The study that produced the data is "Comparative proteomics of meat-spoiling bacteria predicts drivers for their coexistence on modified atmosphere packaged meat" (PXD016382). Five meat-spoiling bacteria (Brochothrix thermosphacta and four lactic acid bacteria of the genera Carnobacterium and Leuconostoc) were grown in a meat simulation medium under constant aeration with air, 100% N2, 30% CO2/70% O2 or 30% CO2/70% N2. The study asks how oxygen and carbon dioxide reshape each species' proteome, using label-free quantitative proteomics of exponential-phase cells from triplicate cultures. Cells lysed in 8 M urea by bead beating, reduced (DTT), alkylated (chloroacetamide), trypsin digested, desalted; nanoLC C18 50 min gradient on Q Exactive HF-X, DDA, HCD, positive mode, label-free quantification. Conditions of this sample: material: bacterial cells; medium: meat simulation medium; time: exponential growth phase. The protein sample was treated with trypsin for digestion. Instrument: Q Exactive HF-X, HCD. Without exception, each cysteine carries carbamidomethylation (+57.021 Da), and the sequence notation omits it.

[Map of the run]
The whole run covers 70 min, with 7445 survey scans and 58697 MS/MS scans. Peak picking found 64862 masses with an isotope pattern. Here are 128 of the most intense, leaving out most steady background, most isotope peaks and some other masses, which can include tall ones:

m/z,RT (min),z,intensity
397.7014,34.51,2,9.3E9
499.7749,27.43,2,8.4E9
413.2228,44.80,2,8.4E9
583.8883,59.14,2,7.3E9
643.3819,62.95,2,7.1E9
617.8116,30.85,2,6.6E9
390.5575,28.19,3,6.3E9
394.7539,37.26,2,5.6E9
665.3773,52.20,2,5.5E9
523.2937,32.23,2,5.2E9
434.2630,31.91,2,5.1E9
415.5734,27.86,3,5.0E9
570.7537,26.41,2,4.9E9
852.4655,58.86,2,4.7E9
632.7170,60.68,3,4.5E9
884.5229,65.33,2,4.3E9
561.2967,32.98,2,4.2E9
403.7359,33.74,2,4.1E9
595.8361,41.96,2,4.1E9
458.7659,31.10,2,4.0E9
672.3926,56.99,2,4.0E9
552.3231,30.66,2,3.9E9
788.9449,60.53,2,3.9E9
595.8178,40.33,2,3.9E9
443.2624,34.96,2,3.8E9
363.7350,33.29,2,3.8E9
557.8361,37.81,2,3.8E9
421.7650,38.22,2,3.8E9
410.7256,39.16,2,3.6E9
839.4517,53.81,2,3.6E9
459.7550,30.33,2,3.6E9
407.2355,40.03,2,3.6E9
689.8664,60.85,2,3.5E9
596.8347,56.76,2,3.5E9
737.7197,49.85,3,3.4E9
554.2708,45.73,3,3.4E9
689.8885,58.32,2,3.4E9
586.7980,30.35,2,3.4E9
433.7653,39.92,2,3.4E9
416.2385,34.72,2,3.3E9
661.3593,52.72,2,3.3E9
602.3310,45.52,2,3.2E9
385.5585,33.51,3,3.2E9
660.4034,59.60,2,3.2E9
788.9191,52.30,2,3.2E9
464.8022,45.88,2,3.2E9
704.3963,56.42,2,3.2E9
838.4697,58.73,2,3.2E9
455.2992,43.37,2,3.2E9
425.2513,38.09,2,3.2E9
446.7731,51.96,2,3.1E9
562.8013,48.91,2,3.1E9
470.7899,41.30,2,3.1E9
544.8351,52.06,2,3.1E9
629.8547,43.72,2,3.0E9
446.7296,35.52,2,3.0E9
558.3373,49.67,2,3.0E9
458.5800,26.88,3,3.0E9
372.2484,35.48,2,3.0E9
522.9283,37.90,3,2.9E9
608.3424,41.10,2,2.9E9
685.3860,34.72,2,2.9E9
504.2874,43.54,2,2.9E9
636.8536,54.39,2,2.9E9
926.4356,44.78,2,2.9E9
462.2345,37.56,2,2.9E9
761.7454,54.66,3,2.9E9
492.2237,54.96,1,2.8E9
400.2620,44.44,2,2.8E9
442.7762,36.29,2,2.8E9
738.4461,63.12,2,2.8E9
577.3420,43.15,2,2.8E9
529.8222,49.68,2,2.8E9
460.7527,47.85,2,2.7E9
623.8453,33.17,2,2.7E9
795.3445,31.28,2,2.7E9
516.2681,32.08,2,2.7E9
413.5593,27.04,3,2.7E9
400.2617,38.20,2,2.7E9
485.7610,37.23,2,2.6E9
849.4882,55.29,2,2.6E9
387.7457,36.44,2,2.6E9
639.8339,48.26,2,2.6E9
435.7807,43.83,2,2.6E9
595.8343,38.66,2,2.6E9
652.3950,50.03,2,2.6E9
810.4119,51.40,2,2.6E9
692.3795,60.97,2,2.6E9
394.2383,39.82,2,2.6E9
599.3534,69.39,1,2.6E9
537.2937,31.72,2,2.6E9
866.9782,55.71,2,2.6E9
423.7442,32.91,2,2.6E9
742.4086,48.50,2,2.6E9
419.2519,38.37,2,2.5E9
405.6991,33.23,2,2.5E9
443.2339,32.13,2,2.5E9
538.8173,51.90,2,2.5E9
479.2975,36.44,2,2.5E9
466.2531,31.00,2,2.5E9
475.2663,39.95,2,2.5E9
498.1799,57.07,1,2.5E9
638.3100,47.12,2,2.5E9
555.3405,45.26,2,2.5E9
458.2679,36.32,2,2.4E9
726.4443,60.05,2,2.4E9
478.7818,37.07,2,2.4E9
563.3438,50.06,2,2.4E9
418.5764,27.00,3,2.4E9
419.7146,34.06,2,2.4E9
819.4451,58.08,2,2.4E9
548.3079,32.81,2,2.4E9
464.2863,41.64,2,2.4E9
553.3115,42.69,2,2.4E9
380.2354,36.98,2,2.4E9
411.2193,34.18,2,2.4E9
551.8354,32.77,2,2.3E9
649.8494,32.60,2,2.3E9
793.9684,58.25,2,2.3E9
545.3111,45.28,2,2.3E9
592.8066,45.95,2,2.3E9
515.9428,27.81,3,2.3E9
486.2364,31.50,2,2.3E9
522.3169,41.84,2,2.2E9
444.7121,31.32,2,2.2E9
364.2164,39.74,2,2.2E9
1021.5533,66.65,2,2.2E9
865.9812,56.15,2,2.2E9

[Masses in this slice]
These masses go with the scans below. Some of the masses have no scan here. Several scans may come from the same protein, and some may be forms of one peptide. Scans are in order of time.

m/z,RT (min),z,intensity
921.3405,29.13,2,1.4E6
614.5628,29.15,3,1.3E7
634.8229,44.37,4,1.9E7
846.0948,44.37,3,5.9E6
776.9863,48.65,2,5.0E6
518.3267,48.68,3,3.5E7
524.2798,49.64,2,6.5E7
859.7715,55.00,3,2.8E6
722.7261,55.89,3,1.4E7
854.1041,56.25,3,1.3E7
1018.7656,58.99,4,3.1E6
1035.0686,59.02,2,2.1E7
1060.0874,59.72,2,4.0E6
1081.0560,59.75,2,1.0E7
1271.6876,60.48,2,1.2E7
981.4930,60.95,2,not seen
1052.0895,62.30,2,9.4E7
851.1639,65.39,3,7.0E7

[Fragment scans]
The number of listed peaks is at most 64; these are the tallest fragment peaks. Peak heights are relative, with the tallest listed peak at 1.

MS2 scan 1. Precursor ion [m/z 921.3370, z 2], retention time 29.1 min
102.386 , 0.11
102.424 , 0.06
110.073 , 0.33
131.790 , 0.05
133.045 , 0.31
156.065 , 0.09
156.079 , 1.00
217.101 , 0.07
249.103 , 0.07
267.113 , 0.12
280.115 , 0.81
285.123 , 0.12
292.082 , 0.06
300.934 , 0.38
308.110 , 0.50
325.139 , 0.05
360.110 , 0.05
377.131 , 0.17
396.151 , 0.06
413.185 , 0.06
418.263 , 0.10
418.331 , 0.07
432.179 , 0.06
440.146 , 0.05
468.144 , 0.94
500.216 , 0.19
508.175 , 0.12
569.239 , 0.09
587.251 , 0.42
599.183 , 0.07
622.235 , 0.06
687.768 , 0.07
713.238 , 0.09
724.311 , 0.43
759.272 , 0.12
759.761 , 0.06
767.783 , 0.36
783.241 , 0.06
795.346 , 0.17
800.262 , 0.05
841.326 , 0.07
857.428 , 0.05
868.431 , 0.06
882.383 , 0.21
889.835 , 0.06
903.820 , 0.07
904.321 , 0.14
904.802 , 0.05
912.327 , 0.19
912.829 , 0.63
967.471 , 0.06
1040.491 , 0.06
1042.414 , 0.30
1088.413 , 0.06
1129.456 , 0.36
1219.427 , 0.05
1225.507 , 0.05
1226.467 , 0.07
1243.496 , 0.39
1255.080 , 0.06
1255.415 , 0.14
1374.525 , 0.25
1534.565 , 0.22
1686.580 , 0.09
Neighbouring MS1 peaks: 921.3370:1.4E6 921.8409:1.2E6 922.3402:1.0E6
Fragment annotation:
y1 +H	156.079
y2 +E	285.123
y3 +Q	413.185
y4 +S	500.216
y5 +S	587.251
y6 +H	724.311
y7 +A	795.346
y8 +S	882.383
y9 +C	1042.414
y10 +S	1129.456
y11 +N	1243.496
y12 +M	1374.525
y12++	687.768
y13 +C	1534.565
y13++	767.783
y14++ +F	841.326
b2 +CF	308.110
b3 +C	468.144
b4 +M	599.183
b5 +N	713.238
b6 +S	800.262
b10	1255.415
b14	1686.580
y2-H2O	267.113
y3-NH3	396.151
y5-H2O	569.239
y11-NH3	1226.467
y13-NH3++	759.272
b6-NH3	783.241
a1	133.045
a2	280.115
a3	440.146
p-H2O++	912.327
p-NH3++	912.829
int CM	292.082
int SSQE	432.179
imm. H	110.073
Proposed sequence: CFCMNSCSAHSSQEH
Est. probability: 99%

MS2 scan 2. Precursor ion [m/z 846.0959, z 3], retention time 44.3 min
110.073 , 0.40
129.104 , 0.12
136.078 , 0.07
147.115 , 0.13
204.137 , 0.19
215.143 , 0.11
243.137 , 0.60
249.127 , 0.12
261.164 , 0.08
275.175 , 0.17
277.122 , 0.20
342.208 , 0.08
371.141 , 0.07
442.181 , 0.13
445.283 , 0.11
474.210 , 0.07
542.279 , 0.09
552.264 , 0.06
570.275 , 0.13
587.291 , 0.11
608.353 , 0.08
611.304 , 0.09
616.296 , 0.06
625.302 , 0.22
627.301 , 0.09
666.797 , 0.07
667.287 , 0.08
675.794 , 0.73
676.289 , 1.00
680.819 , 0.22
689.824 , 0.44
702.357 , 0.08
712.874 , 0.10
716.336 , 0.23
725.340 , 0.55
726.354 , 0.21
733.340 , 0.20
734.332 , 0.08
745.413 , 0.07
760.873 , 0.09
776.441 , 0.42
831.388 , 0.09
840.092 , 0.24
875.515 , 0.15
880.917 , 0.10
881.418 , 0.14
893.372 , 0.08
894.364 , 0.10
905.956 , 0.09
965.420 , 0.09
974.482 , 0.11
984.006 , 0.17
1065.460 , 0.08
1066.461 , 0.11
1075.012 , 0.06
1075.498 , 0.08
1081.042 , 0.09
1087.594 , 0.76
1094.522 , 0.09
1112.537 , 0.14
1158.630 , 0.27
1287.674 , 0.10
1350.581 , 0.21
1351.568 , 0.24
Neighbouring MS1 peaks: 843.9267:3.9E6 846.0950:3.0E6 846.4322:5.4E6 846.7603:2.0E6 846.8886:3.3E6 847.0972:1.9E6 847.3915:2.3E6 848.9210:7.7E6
Fragment annotation:
y1 +K	147.115
y2 +G	204.137
y3 +A	275.175
y5 +GL	445.283
y6 +Y	608.353
y8 +PA	776.441
y9 +V	875.515
y11 +PD	1087.594
y12 +A	1158.630
y13 +E	1287.674
y14++ +H	712.874
y18++	905.956
y20++ +GV	984.006
y22++ +GH	1081.042
b2 +EF	277.122
b5 +VGH	570.275
b6 +G	627.301
b11	1112.537
b12++ +H	625.302
b13++ +E	689.824
b14++ +A	725.340
b16++ +PD	831.388
b17++ +V	880.917
b21++	1075.012
y1-H2O	129.104
b5-H2O	552.264
b11-H2O	1094.522
b12-H2O++	616.296
b13-H2O++	680.819
b14-H2O++	716.336
a2	249.127
a5	542.279
p-H2O+++	840.092
imm. H	110.073
imm. Y	136.078
b17++ iso1	881.418
Proposed sequence: EFVGHGVGPTMHEAPDVPAYGLAGK
Est. probability: 99%

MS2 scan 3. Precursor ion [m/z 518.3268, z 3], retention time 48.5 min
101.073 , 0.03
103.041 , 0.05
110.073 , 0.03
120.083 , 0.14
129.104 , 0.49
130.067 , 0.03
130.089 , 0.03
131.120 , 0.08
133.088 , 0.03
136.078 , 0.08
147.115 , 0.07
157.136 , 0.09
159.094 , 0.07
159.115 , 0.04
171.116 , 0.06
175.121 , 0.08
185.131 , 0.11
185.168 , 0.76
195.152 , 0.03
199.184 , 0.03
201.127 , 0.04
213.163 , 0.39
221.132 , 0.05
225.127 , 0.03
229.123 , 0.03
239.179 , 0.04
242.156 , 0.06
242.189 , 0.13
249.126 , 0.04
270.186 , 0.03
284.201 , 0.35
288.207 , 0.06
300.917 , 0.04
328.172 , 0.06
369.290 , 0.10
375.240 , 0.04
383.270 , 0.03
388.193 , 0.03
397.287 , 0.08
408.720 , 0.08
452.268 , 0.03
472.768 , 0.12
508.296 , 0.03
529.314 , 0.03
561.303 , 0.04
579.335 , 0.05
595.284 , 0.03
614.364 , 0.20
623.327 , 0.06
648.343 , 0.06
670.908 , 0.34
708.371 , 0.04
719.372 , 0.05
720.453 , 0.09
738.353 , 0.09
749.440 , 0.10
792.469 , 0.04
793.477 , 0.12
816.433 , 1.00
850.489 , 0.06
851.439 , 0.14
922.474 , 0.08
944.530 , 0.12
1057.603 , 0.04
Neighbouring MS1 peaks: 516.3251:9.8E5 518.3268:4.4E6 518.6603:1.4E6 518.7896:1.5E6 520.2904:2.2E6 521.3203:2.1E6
Fragment annotation:
y1 +R	175.121
y3 +VT	375.240
y5 +GE	561.303
y6 +S	648.343
y7 +A	719.372
y8 +P	816.433
y8++	408.720
y9 +K	944.530
y9++	472.768
y10++ +L	529.314
y12++ +GL	614.364
y13++ +L	670.908
b2 +IV	213.163
b4 +LG	383.270
b2-H2O	195.152
a2	185.168
int LG	171.116
int VT	201.127
int EV	229.123
int LK	242.189
int VLG	270.186
int LGL	284.201
int LGLL	397.287
Proposed sequence: IVLGLLKPASGEVTR
Est. probability: 99%

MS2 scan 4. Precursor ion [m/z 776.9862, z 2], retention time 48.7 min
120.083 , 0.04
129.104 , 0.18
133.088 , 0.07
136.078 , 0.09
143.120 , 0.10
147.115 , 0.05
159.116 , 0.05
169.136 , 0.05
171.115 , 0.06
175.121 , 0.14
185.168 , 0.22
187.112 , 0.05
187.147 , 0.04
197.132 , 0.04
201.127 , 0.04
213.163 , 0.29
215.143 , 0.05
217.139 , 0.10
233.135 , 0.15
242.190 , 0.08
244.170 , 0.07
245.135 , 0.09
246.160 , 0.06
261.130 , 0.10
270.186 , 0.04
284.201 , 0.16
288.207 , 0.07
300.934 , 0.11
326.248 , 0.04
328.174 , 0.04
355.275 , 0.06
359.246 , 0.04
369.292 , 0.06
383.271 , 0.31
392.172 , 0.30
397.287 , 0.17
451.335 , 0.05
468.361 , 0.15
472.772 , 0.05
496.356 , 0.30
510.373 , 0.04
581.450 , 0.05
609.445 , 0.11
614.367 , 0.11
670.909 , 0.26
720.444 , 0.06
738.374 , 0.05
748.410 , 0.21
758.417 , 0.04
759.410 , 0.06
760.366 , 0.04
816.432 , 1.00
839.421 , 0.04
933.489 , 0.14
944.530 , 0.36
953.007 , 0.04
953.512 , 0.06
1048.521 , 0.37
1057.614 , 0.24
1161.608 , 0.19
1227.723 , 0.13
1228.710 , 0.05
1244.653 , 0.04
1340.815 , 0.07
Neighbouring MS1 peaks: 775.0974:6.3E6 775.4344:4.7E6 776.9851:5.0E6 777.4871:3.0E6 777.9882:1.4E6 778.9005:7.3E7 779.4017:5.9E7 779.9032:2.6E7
The same neutral mass as scan 3, in a different charge state and at about the same time. Recurring here: scan 3's b2, b4, y1, y8, y9, y9++, y12++ and y13++.
Fragment annotation:
y1 +R	175.121
y8	816.432
y9 +K	944.530
y9++	472.772
y10 +L	1057.614
y12 +GL	1227.723
y12++	614.367
y13 +L	1340.815
y13++	670.909
y14++ +V	720.444
b2 +IV	213.163
b3 +L	326.248
b4 +G	383.271
b5 +L	496.356
b6 +L	609.445
a2	185.168
a4	355.275
a5	468.361
a6	581.450
int LG-CO	143.120
int LG	171.115
int VT	201.127
int LK	242.190
int VLG	270.186
int LGL	284.201
int LGLL	397.287
Proposed sequence: IVLGLLKPASGEVTR
Est. probability: 99%

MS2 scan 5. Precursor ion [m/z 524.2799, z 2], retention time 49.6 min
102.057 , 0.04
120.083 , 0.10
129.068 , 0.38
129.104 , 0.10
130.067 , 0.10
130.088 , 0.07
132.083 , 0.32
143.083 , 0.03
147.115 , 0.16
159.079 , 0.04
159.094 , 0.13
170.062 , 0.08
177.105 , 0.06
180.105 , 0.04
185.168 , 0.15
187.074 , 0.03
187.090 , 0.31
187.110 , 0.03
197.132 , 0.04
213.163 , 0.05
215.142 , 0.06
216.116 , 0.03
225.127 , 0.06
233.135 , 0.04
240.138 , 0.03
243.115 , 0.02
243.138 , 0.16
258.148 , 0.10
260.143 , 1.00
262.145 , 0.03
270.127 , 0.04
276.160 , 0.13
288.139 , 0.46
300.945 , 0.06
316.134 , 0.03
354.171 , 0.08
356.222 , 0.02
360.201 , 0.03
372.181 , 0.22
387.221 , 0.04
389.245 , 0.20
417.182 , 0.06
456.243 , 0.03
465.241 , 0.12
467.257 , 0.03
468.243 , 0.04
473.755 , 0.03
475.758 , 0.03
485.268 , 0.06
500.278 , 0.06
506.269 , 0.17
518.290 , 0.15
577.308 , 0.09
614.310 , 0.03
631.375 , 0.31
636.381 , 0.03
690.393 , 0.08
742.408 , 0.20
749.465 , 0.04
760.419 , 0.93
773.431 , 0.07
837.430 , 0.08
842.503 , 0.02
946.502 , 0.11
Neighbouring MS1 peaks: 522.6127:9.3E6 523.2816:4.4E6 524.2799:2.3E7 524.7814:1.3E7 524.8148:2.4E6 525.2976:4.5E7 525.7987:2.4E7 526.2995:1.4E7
Fragment annotation:
y1 +K	147.115
y2 +E	276.160
y3 +L	389.245
y4 +E	518.290
y5 +L	631.375
y6 +E	760.419
y7 +W	946.502
y7++	473.755
b2 +TW	288.139
b3 +E	417.182
y1-H2O	129.104
y1-NH3	130.088
y2-H2O	258.148
y4-H2O	500.278
y6-H2O	742.408
y7-NH3++	465.241
b2-H2O	270.127
a2	260.143
int EL-CO	215.142
int EL-H2O	225.127
int EL	243.138
int WE	316.134
int ELE-H2O	354.171
int LEL	356.222
int ELE	372.181
int ELEL	485.268
imm. E	102.057
imm. W	159.094
Proposed sequence: TWELELEK
Est. probability: 99%

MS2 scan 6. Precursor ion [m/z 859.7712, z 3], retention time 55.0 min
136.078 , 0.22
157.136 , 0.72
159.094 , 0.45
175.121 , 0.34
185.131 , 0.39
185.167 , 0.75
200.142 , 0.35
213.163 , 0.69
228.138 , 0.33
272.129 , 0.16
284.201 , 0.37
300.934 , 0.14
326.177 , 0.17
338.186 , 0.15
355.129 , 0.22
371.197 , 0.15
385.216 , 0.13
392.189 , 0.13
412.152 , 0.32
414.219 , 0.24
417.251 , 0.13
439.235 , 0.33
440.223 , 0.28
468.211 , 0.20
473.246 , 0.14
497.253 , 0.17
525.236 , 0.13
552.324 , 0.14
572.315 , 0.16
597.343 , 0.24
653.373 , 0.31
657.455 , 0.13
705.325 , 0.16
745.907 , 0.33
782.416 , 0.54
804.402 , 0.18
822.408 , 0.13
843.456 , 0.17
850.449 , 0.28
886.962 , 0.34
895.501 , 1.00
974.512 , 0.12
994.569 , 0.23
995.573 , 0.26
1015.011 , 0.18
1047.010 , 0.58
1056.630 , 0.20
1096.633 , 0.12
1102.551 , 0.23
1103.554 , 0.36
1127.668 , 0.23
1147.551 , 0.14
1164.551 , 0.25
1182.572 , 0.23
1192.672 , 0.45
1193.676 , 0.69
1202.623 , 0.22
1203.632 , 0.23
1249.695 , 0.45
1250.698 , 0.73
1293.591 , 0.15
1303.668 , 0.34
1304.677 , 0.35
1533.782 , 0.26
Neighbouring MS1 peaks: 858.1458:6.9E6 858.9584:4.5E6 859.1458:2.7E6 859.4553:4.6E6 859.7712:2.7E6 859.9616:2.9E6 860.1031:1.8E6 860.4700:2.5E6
Fragment annotation:
y1 +R	175.121
y10	1164.551
y11 +E	1293.591
y18++	1047.010
y21++ +AAE	1182.572
b2 +VL	213.163
b3 +A	284.201
y18-CH4SO++	1015.011
a2	185.167
Proposed sequence: VLAAEPDLFVLDEPTTGM[Oxidation]DKENR at M+1
Est. probability: 90%

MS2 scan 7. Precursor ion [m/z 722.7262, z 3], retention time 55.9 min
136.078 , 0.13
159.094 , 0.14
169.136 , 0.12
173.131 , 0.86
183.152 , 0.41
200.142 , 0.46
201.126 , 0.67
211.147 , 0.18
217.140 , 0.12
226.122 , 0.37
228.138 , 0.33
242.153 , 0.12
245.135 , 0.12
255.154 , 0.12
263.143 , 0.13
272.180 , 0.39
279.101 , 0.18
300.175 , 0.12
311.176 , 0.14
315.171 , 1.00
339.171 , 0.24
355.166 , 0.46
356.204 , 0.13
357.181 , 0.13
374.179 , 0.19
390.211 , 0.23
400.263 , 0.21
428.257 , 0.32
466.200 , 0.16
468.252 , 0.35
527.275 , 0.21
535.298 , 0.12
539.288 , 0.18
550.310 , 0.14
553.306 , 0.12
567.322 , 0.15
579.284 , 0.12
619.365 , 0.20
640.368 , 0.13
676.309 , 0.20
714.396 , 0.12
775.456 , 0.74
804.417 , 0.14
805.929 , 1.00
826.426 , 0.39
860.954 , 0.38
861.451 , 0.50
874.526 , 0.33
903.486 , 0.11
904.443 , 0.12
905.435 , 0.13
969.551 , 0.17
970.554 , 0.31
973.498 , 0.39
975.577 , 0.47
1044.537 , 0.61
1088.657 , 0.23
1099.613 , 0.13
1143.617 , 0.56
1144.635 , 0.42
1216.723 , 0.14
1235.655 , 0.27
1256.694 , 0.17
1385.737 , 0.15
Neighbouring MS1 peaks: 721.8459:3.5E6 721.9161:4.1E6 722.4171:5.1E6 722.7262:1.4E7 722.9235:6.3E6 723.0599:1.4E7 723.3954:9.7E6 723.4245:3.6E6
Fragment annotation:
y3 +TNR	390.211
y4 +H	527.275
y7 +GEL	826.426
y8 +F	973.498
y9 +A	1044.537
y10 +V	1143.617
y11 +I	1256.694
y12 +E	1385.737
y14++ +PQ	805.929
b2 +SL	201.126
b3 +N	315.171
b4 +I	428.257
y15-H2O++	860.954
y15-NH3++	861.451
b5-NH3	539.288
a2	173.131
a4	400.263
int PQE	355.166
int PQEI	468.252
int PQEIV	567.322
Proposed sequence: SLNIQPQEIVAFGELHTNR
Est. probability: 99%

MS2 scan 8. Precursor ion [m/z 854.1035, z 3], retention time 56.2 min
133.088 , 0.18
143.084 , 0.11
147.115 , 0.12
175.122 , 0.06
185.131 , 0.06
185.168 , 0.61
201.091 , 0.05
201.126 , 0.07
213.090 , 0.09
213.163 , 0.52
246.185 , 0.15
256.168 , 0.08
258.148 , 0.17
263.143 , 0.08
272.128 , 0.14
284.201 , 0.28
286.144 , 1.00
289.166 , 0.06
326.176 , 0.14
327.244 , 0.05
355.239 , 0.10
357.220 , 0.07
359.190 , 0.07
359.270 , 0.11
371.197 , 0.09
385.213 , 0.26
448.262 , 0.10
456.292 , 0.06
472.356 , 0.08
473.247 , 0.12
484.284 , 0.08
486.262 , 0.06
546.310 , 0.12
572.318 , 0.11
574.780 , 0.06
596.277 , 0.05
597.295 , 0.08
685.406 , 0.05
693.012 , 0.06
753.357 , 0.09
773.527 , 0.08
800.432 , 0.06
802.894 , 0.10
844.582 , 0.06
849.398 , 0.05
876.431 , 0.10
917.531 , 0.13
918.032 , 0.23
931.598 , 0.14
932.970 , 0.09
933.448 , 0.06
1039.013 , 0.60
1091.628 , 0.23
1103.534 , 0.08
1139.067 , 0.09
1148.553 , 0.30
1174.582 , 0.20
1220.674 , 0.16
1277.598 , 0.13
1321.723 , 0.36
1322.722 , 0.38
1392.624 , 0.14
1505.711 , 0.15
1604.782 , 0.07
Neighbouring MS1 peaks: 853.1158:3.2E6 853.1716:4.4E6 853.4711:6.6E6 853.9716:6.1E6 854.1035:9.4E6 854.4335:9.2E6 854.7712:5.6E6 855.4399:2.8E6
Fragment annotation:
y1 +R	175.122
y2 +N	289.166
y4 +KE	546.310
y7 +GMD	849.398
y10 +PTT	1148.553
y10++	574.780
y11 +E	1277.598
y12 +D	1392.624
y13 +L	1505.711
y13++	753.357
y14 +V	1604.782
y14++	802.894
y15++ +F	876.431
y16++ +L	932.970
y18++ +PD	1039.013
y19++ +E	1103.534
y21++ +AA	1174.582
b2 +VL	213.163
b3 +A	284.201
b4 +A	355.239
b5 +E	484.284
a2	185.168
a4	327.244
int LAA	256.168
int AAE	272.128
int PDL	326.176
int PDLF	473.247
int PDLFV	572.318
int PDLFVL	685.406
Proposed sequence: VLAAEPDLFVLDEPTTGMDKENR
Est. probability: 99%
Looks chimeric with: DGLVTECSASTLLIVK (2+, m/z 853.47): y1 147.115, y2 246.185, b3 286.144, y3 359.270, b4 385.213, y4 472.356, b5 486.262, y7 773.527, y9 931.598, y10 1091.628, y11 1220.674, y12 1321.723

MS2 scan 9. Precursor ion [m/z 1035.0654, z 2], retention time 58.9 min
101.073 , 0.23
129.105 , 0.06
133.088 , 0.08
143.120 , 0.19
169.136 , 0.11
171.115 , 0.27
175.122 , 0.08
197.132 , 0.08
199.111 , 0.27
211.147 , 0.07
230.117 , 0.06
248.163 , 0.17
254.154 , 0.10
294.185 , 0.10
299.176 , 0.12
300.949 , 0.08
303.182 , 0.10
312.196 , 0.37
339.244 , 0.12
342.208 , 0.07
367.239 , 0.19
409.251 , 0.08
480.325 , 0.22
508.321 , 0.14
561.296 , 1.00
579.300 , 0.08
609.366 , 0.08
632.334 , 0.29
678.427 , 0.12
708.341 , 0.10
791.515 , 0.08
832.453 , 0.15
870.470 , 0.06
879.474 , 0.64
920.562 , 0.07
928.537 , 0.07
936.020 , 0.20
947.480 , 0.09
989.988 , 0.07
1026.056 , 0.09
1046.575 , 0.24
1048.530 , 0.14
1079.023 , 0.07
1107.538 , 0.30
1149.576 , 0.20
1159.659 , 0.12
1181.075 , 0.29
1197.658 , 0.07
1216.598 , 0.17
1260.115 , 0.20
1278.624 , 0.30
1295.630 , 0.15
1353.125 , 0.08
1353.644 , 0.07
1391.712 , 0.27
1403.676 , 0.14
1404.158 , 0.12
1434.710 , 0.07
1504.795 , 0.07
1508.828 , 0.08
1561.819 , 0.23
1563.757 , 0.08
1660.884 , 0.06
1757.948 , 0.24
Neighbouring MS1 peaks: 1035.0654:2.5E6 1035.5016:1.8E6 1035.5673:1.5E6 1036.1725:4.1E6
Fragment annotation:
y2 +TK	248.163
y5 +PSE	561.296
y6 +A	632.334
y8 +SL	832.453
y9 +D	947.480
y10 +T	1048.530
y11 +T	1149.576
y12 +E	1278.624
y13 +L	1391.712
y14 +L	1504.795
y15 +G	1561.819
y16 +V	1660.884
y17 +P	1757.948
y17++	879.474
y18++ +L	936.020
b2 +TP	199.111
b3 +L	312.196
b4 +P	409.251
b5 +V	508.321
b7 +GL	678.427
b8 +L	791.515
b9 +E	920.562
y1-H2O	129.105
y17-H2O++	870.470
b3-H2O	294.185
a2	171.115
a5	480.325
p-H2O++	1026.056
int PV-CO	169.136
int PV	197.132
int PL	211.147
int PVG	254.154
int LPVG	367.239
int PVGLLE	609.366
Proposed sequence: TPLPVGLLETTDSLAPSETK
Est. probability: 99%

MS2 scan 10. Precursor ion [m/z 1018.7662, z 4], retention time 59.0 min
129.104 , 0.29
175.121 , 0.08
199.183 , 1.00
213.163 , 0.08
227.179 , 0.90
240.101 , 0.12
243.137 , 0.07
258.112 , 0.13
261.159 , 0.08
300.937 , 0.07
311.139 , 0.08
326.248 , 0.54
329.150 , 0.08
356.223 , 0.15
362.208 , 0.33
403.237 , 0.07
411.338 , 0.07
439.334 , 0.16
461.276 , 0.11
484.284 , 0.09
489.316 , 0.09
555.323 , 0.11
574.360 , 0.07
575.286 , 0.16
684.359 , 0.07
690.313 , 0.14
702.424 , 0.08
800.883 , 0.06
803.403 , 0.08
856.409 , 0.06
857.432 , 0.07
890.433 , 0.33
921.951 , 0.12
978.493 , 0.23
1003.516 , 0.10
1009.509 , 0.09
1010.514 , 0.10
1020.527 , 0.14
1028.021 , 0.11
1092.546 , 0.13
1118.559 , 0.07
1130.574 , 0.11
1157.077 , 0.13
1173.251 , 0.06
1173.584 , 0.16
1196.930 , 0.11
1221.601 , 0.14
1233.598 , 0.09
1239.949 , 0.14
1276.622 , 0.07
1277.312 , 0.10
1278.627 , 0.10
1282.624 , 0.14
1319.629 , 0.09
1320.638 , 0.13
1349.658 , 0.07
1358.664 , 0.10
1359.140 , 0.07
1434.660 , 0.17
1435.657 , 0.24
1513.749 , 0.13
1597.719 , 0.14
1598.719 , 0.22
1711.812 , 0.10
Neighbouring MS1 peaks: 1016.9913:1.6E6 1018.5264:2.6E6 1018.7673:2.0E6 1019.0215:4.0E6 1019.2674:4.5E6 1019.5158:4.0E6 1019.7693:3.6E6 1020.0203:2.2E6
Fragment annotation:
y2 +NK	261.159
y3 +T	362.208
y4 +V	461.276
y5 +L	574.360
y6 +Q	702.424
y12	1349.658
y14++ +NH	800.883
y15++ +L	857.432
y16++ +E	921.951
y17++ +L	978.493
y18++ +V	1028.021
y19++ +E	1092.546
y20++ +E	1157.077
y21++ +E	1221.601
y26++	1513.749
y30+++	1173.251
y31+++ +A	1196.930
y33+++ +EQ	1282.624
b2 +LI	227.179
b3 +E	356.223
b4 +Q	484.284
b5 +A	555.323
b6 +E	684.359
b17++	1009.509
y1-H2O	129.104
a2	199.183
int VL	213.163
int EQ-H2O	240.101
int IE	243.137
int EQ	258.112
int EQA-H2O	311.139
int EQA	329.150
y30+++ iso1	1173.584
Proposed sequence: LIEQAESFKPTICLEEEVLELNHTDDGCVQLVTNK
Est. probability: 99%
Looks chimeric with: LIVLYDSNDISLDGDLDR (2+, m/z 1018.53): y1 175.121, b3 326.248, y3 403.237, b4 439.334, y5 575.286, y6 690.313, y7 803.403, y8 890.433, y9 1003.516, y12 1319.629, y13 1434.660, y14 1597.719

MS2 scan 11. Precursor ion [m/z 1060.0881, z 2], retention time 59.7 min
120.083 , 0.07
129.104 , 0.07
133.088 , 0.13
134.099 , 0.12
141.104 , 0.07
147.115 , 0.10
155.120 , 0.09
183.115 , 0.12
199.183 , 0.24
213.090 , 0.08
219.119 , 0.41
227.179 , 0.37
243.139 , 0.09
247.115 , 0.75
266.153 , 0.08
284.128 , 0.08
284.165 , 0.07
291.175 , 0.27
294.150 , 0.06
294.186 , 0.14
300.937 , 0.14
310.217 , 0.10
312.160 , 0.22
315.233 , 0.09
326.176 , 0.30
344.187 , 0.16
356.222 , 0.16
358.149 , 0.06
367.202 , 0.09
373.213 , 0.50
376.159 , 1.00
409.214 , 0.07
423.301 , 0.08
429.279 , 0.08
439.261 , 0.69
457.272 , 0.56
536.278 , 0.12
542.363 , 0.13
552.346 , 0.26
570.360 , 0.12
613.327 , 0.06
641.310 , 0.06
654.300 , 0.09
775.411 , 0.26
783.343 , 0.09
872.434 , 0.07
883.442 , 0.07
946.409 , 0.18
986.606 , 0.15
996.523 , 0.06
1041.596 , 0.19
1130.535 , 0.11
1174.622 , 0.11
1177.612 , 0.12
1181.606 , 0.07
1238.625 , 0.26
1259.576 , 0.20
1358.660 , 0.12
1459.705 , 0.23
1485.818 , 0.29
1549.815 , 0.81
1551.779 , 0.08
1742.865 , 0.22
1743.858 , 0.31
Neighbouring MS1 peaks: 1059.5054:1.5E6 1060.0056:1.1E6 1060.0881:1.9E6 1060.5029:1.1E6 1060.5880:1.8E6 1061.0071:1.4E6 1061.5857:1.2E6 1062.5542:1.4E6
Fragment annotation:
y1 +K	147.115
y3 +PE	373.213
y4 +Y	536.278
y7 +SM[Oxidation]L	883.442
y8 +L	996.523
y10 +GQ	1181.606
y11 +G	1238.625
y14 +PTL	1549.815
y14++	775.411
b2 +II	227.179
b3 +E	356.222
b4 +T	457.272
b5 +L	570.360
y1-H2O	129.104
y11-CH4SO	1174.622
y14-CH4SO	1485.818
b4-H2O	439.261
b5-H2O	552.346
a2	199.183
a4	429.279
a5	542.363
int IET-H2O	326.176
int IET	344.187
Proposed sequence: IIETLPTLGGQLSM[Oxidation]LYPEK
Est. probability: 99%
Looks chimeric with: M[Oxidation]VEPSVTVEALYENMDFK (2+, m/z 1059.51): b2 247.115, y2 294.186, b3 376.159, y3 409.214, y5 654.300, y6 783.343, y7 946.409, y9 1130.535, y10 1259.576, y12 1459.705, y15 1742.865

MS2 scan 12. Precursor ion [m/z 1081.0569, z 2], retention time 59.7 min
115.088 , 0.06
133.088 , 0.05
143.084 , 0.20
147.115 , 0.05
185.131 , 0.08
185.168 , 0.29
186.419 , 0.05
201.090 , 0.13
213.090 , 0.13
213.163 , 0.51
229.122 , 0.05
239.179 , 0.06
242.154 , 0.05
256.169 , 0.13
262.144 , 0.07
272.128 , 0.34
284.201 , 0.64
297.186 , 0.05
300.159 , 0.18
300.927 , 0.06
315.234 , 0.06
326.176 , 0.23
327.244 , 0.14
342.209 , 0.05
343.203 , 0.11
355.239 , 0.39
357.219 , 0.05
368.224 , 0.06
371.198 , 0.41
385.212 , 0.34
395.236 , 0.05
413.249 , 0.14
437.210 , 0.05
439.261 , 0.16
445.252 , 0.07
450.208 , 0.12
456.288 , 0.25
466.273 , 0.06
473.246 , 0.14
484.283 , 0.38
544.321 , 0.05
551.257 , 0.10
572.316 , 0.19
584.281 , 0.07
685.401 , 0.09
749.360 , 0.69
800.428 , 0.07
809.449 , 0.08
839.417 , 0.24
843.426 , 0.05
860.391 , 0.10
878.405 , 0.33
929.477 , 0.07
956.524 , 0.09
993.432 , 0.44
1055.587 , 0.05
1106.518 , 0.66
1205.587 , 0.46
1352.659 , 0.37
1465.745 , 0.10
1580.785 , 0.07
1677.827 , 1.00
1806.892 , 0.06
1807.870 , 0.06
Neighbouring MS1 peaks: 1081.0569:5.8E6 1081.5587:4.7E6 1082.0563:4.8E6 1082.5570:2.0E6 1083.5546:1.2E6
Against scan 8, this peptide measures about 399.19 Da lighter. The peaks in common include that scan's b2, b3, b4 and b5. Shifted by that mass: scan 8's y7 to 450.208 (y4 here), y10 to 749.360 (y7 here), y11 to 878.405 (y8 here), y12 to 993.432 (y9 here), y13 to 1106.518 (y10 here).
Fragment annotation:
y1 +K	147.115
y2 +D	262.144
y4 +GM	450.208
y5 +T	551.257
y7 +PT	749.360
y8 +E	878.405
y9 +D	993.432
y10 +L	1106.518
y11 +V	1205.587
y12 +F	1352.659
y13 +L	1465.745
y14 +D	1580.785
y15 +P	1677.827
y15++	839.417
b2 +VL	213.163
b3 +A	284.201
b4 +A	355.239
b5 +E	484.283
b8 +PDL	809.449
b9 +F	956.524
b10 +V	1055.587
y8-H2O	860.391
b5-H2O	466.273
a2	185.168
a4	327.244
a5	456.288
int AA-CO	115.088
int AA	143.084
int LA	185.131
int AE	201.090
int PD	213.090
int DL	229.122
int LAA	256.169
int AAE	272.128
int PTT	300.159
int PDL	326.176
int LAAE	385.212
int PDLF	473.246
int PDLFV	572.316
int PDLFVL	685.401
Proposed sequence: VLAAEPDLFVLDEPTTGMDK
Est. probability: 99%

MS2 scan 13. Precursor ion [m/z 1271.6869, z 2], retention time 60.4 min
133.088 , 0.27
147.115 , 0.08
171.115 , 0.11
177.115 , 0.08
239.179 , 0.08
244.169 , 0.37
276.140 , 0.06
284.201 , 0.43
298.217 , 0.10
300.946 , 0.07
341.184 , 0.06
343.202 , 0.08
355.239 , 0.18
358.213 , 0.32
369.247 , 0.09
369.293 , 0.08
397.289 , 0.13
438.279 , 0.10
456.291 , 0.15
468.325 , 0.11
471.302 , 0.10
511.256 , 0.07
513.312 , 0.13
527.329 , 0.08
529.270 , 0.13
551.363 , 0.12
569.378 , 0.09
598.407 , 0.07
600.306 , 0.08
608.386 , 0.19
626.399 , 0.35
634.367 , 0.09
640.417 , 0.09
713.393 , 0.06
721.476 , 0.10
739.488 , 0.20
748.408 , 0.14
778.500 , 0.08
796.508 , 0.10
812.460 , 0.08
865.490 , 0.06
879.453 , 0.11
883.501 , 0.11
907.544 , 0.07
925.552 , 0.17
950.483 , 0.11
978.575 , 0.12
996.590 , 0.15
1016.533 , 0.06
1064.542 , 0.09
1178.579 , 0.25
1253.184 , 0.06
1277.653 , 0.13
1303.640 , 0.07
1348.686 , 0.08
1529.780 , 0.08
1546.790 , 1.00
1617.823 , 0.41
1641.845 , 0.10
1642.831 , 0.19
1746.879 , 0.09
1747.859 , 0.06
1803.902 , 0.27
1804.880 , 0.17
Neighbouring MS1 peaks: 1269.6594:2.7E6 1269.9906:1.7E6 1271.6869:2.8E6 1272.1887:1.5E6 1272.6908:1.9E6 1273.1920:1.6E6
Fragment annotation:
y1 +K	147.115
y2 +P	244.169
y3 +N	358.213
y4 +I	471.302
y5 +Y	634.367
y6 +N	748.408
y7 +M	879.453
y8 +A	950.483
y10 +NN	1178.579
y11 +V	1277.653
y12 +A	1348.686
y14 +PT	1546.790
y15 +A	1617.823
y16 +E	1746.879
y17 +G	1803.902
b2 +VA	171.115
b3 +L	284.201
b4 +I	397.289
b5 +A	468.325
b6 +T	569.378
b7 +G	626.399
b8 +L	739.488
b9 +G	796.508
b10 +E	925.552
b11 +A	996.590
y3-NH3	341.184
y14-NH3	1529.780
y21-H2O++	1064.542
b6-H2O	551.363
b7-H2O	608.386
b8-H2O	721.476
b9-H2O	778.500
b10-H2O	907.544
b11-H2O	978.575
a4	369.293
int ALI	298.217
int IATG	343.202
Proposed sequence: VALIATGLGEAPTAVNNAMNYINPK
Est. probability: 99%

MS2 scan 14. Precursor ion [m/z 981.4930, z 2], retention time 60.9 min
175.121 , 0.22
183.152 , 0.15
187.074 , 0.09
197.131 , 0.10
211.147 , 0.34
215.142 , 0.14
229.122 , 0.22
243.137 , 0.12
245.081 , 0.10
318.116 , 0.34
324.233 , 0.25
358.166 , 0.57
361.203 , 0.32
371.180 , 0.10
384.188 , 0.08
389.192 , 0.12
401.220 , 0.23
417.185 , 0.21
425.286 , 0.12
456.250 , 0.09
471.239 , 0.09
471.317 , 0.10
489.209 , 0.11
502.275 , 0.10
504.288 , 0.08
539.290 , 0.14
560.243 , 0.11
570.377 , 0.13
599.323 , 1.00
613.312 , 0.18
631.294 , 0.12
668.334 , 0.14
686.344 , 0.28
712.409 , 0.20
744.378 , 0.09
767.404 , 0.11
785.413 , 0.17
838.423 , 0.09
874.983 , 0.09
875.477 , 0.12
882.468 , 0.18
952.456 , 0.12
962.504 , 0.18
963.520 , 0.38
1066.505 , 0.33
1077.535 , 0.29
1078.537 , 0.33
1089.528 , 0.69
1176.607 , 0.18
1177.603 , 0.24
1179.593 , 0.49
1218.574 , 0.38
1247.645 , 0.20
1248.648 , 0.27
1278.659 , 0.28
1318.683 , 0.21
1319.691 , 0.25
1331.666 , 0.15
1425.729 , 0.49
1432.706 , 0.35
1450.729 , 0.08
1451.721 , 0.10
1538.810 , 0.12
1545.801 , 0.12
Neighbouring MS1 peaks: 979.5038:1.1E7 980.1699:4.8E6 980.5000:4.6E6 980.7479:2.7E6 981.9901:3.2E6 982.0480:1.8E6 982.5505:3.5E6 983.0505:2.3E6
Fragment annotation:
y1 +R	175.121
y2 +W	361.203
y9	1089.528
y10 +E	1218.574
y11 +I	1331.666
y12 +T	1432.706
y13 +I	1545.801
b2 +EG	187.074
b3 +M	318.116
b4 +V	417.185
b6-H2O	613.312
a4	389.192
Proposed sequence: EGMVITIEPMINTGDWR
Est. probability: 99%
Looks chimeric with: LTPLIFVINNNGYTVER (2+, m/z 982.05): b2 215.142, y4 504.288, y8 952.456, y9 1066.505, y10 1179.593, y11 1278.659, y12 1425.729, y13 1538.810

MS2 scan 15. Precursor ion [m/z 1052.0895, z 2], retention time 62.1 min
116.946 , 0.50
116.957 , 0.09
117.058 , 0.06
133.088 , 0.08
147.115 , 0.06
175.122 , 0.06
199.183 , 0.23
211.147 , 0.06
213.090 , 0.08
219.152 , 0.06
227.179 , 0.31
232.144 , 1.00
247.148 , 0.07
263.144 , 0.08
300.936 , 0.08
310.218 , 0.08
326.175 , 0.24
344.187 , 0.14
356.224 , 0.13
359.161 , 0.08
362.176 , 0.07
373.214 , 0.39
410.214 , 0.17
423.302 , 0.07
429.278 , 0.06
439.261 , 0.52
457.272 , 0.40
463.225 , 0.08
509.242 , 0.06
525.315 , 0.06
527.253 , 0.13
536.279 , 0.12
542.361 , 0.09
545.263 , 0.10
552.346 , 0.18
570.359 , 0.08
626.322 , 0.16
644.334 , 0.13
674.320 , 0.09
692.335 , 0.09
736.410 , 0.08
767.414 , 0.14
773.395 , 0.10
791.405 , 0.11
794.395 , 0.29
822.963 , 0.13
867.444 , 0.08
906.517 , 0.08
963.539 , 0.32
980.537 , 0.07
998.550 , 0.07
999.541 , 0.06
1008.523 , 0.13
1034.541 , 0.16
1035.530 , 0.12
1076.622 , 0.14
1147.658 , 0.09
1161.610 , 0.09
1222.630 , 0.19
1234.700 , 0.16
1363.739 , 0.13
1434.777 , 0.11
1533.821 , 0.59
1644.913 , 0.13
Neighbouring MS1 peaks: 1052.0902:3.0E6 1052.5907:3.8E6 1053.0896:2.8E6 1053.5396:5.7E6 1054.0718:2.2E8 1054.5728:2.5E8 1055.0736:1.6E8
Compared with scan 11, this peptide measures about 16.00 Da lighter. Shared peaks include scan 11's b2, b3, b4, b5, y1, y3 and y4. Moved by the same mass, divided by the ion's charge: scan 11's y7 to 867.444, y11 to 1222.630, y14 to 1533.821, y14++ to 767.414.
Fragment annotation:
y1 +K	147.115
y3 +PE	373.214
y4 +Y	536.279
y7 +SML	867.444
y11	1222.630
y14 +PTL	1533.821
y14++	767.414
b2 +II	227.179
b3 +E	356.224
b4 +T	457.272
b5 +L	570.359
b4-H2O	439.261
b5-H2O	552.346
a2	199.183
a4	429.278
a5	542.361
int IET-H2O	326.175
int IET	344.187
Proposed sequence: IIETLPTLGGQLSMLYPEK
Est. probability: 99%

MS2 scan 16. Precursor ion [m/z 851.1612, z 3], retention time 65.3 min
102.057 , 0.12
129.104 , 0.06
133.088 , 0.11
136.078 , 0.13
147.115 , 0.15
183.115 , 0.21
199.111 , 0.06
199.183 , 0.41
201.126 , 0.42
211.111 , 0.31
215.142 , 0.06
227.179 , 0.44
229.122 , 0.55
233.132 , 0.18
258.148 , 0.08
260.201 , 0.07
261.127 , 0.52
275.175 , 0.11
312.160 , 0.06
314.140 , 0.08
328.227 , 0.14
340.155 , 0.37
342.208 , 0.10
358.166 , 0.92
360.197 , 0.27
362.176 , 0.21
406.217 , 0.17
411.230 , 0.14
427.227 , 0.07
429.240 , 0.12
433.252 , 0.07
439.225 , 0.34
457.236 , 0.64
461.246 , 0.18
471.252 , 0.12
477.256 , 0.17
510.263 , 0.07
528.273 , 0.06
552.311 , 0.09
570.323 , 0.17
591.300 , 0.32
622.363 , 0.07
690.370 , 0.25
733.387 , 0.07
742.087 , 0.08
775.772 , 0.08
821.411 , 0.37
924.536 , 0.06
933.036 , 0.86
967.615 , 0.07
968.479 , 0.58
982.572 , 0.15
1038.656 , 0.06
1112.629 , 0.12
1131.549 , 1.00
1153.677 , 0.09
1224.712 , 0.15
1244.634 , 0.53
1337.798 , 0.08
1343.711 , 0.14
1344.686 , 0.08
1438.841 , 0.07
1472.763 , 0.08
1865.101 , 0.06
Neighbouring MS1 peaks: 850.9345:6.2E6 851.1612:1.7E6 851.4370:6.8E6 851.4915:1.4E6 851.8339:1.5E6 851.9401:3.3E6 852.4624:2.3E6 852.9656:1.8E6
Fragment annotation:
y1 +K	147.115
y2 +L	260.201
y9	967.615
y11 +DA	1153.677
y12 +A	1224.712
y13 +I	1337.798
y14 +T	1438.841
y18++	933.036
y19++ +V	982.572
y21++ +PY	1112.629
y21+++	742.087
y22+++ +T	775.772
b2 +LI	227.179
b3 +T	328.227
y1-H2O	129.104
a2	199.183
int PTD	314.140
int PYV	360.197
int TPY	362.176
int PTDL	427.227
int TPYV	461.246
int PTDLT	528.273
imm. Y	136.078
Proposed sequence: LITPYVPTDLTIADAGHLTSVLLK
Est. probability: 90%
Looks chimeric with: EVEVIYFMVNAMQK (2+, m/z 850.93): b2 229.122, y2 275.175, b3 358.166, y3 406.217, b4 457.236, y4 477.256, b5 570.323, y5 591.300, y6 690.370, b6 733.387, y7 821.411, y8 968.479, y9 1131.549, y10 1244.634, y11 1343.711

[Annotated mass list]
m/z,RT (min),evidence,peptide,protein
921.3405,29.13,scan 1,CFCMNSCSAHSSQEH,znuC
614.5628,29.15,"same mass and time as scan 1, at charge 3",CFCMNSCSAHSSQEH,znuC
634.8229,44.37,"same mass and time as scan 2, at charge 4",EFVGHGVGPTMHEAPDVPAYGLAGK,map
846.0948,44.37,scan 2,EFVGHGVGPTMHEAPDVPAYGLAGK,map
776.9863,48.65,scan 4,IVLGLLKPASGEVTR,znuC
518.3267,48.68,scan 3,IVLGLLKPASGEVTR,znuC
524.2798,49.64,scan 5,TWELELEK,Ferredoxin--NADP reductase (A0A1D2KG41)
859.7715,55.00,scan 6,VLAAEPDLFVLDEPTTGM[Oxidation]DKENR at M+1,znuC
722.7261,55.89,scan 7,SLNIQPQEIVAFGELHTNR,CYTH domain-containing protein (A0A291KED7)
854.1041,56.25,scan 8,VLAAEPDLFVLDEPTTGMDKENR,znuC
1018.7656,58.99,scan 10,LIEQAESFKPTICLEEEVLELNHTDDGCVQLVTNK,Ferredoxin--NADP reductase (A0A1D2KG41)
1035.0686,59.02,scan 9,TPLPVGLLETTDSLAPSETK,CYTH domain-containing protein (A0A291KED7)
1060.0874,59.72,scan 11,IIETLPTLGGQLSM[Oxidation]LYPEK,Ferredoxin--NADP reductase (A0A1D2KG41)
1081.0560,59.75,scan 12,VLAAEPDLFVLDEPTTGMDK,znuC
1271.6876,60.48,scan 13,VALIATGLGEAPTAVNNAMNYINPK,Ferredoxin--NADP reductase (A0A1D2KG41)
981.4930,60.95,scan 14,EGMVITIEPMINTGDWR,map
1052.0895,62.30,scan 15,IIETLPTLGGQLSMLYPEK,Ferredoxin--NADP reductase (A0A1D2KG41)
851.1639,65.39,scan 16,LITPYVPTDLTIADAGHLTSVLLK,Ferredoxin--NADP reductase (A0A1D2KG41)

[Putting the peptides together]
- Scans 1, 3, 4, 6, 8 and 12: 4 peptides of Zn(II) transporter (ATP-binding protein) (znuC, A0A2X0PVK5). These scans cover residues 49-63, 152-174 and 222-236 of its 236 residues.
- Scans 2 and 14: 2 peptides of Methionine aminopeptidase (map, A0A1D2LYX7). These scans cover residues 164-188 and 194-210 of its 254 residues.
- Scans 5, 10, 11, 13, 15 and 16: 5 peptides of Ferredoxin--NADP reductase (CNY62_07460, A0A1D2KG41). These scans cover residues 41-59, 79-113, 212-235, 265-272 and 301-325 of its 339 residues.
- Scans 7 and 9: 2 peptides of CYTH domain-containing protein (CNY62_03085, A0A291KED7). These scans cover residues 69-88 and 107-125 of its 193 residues.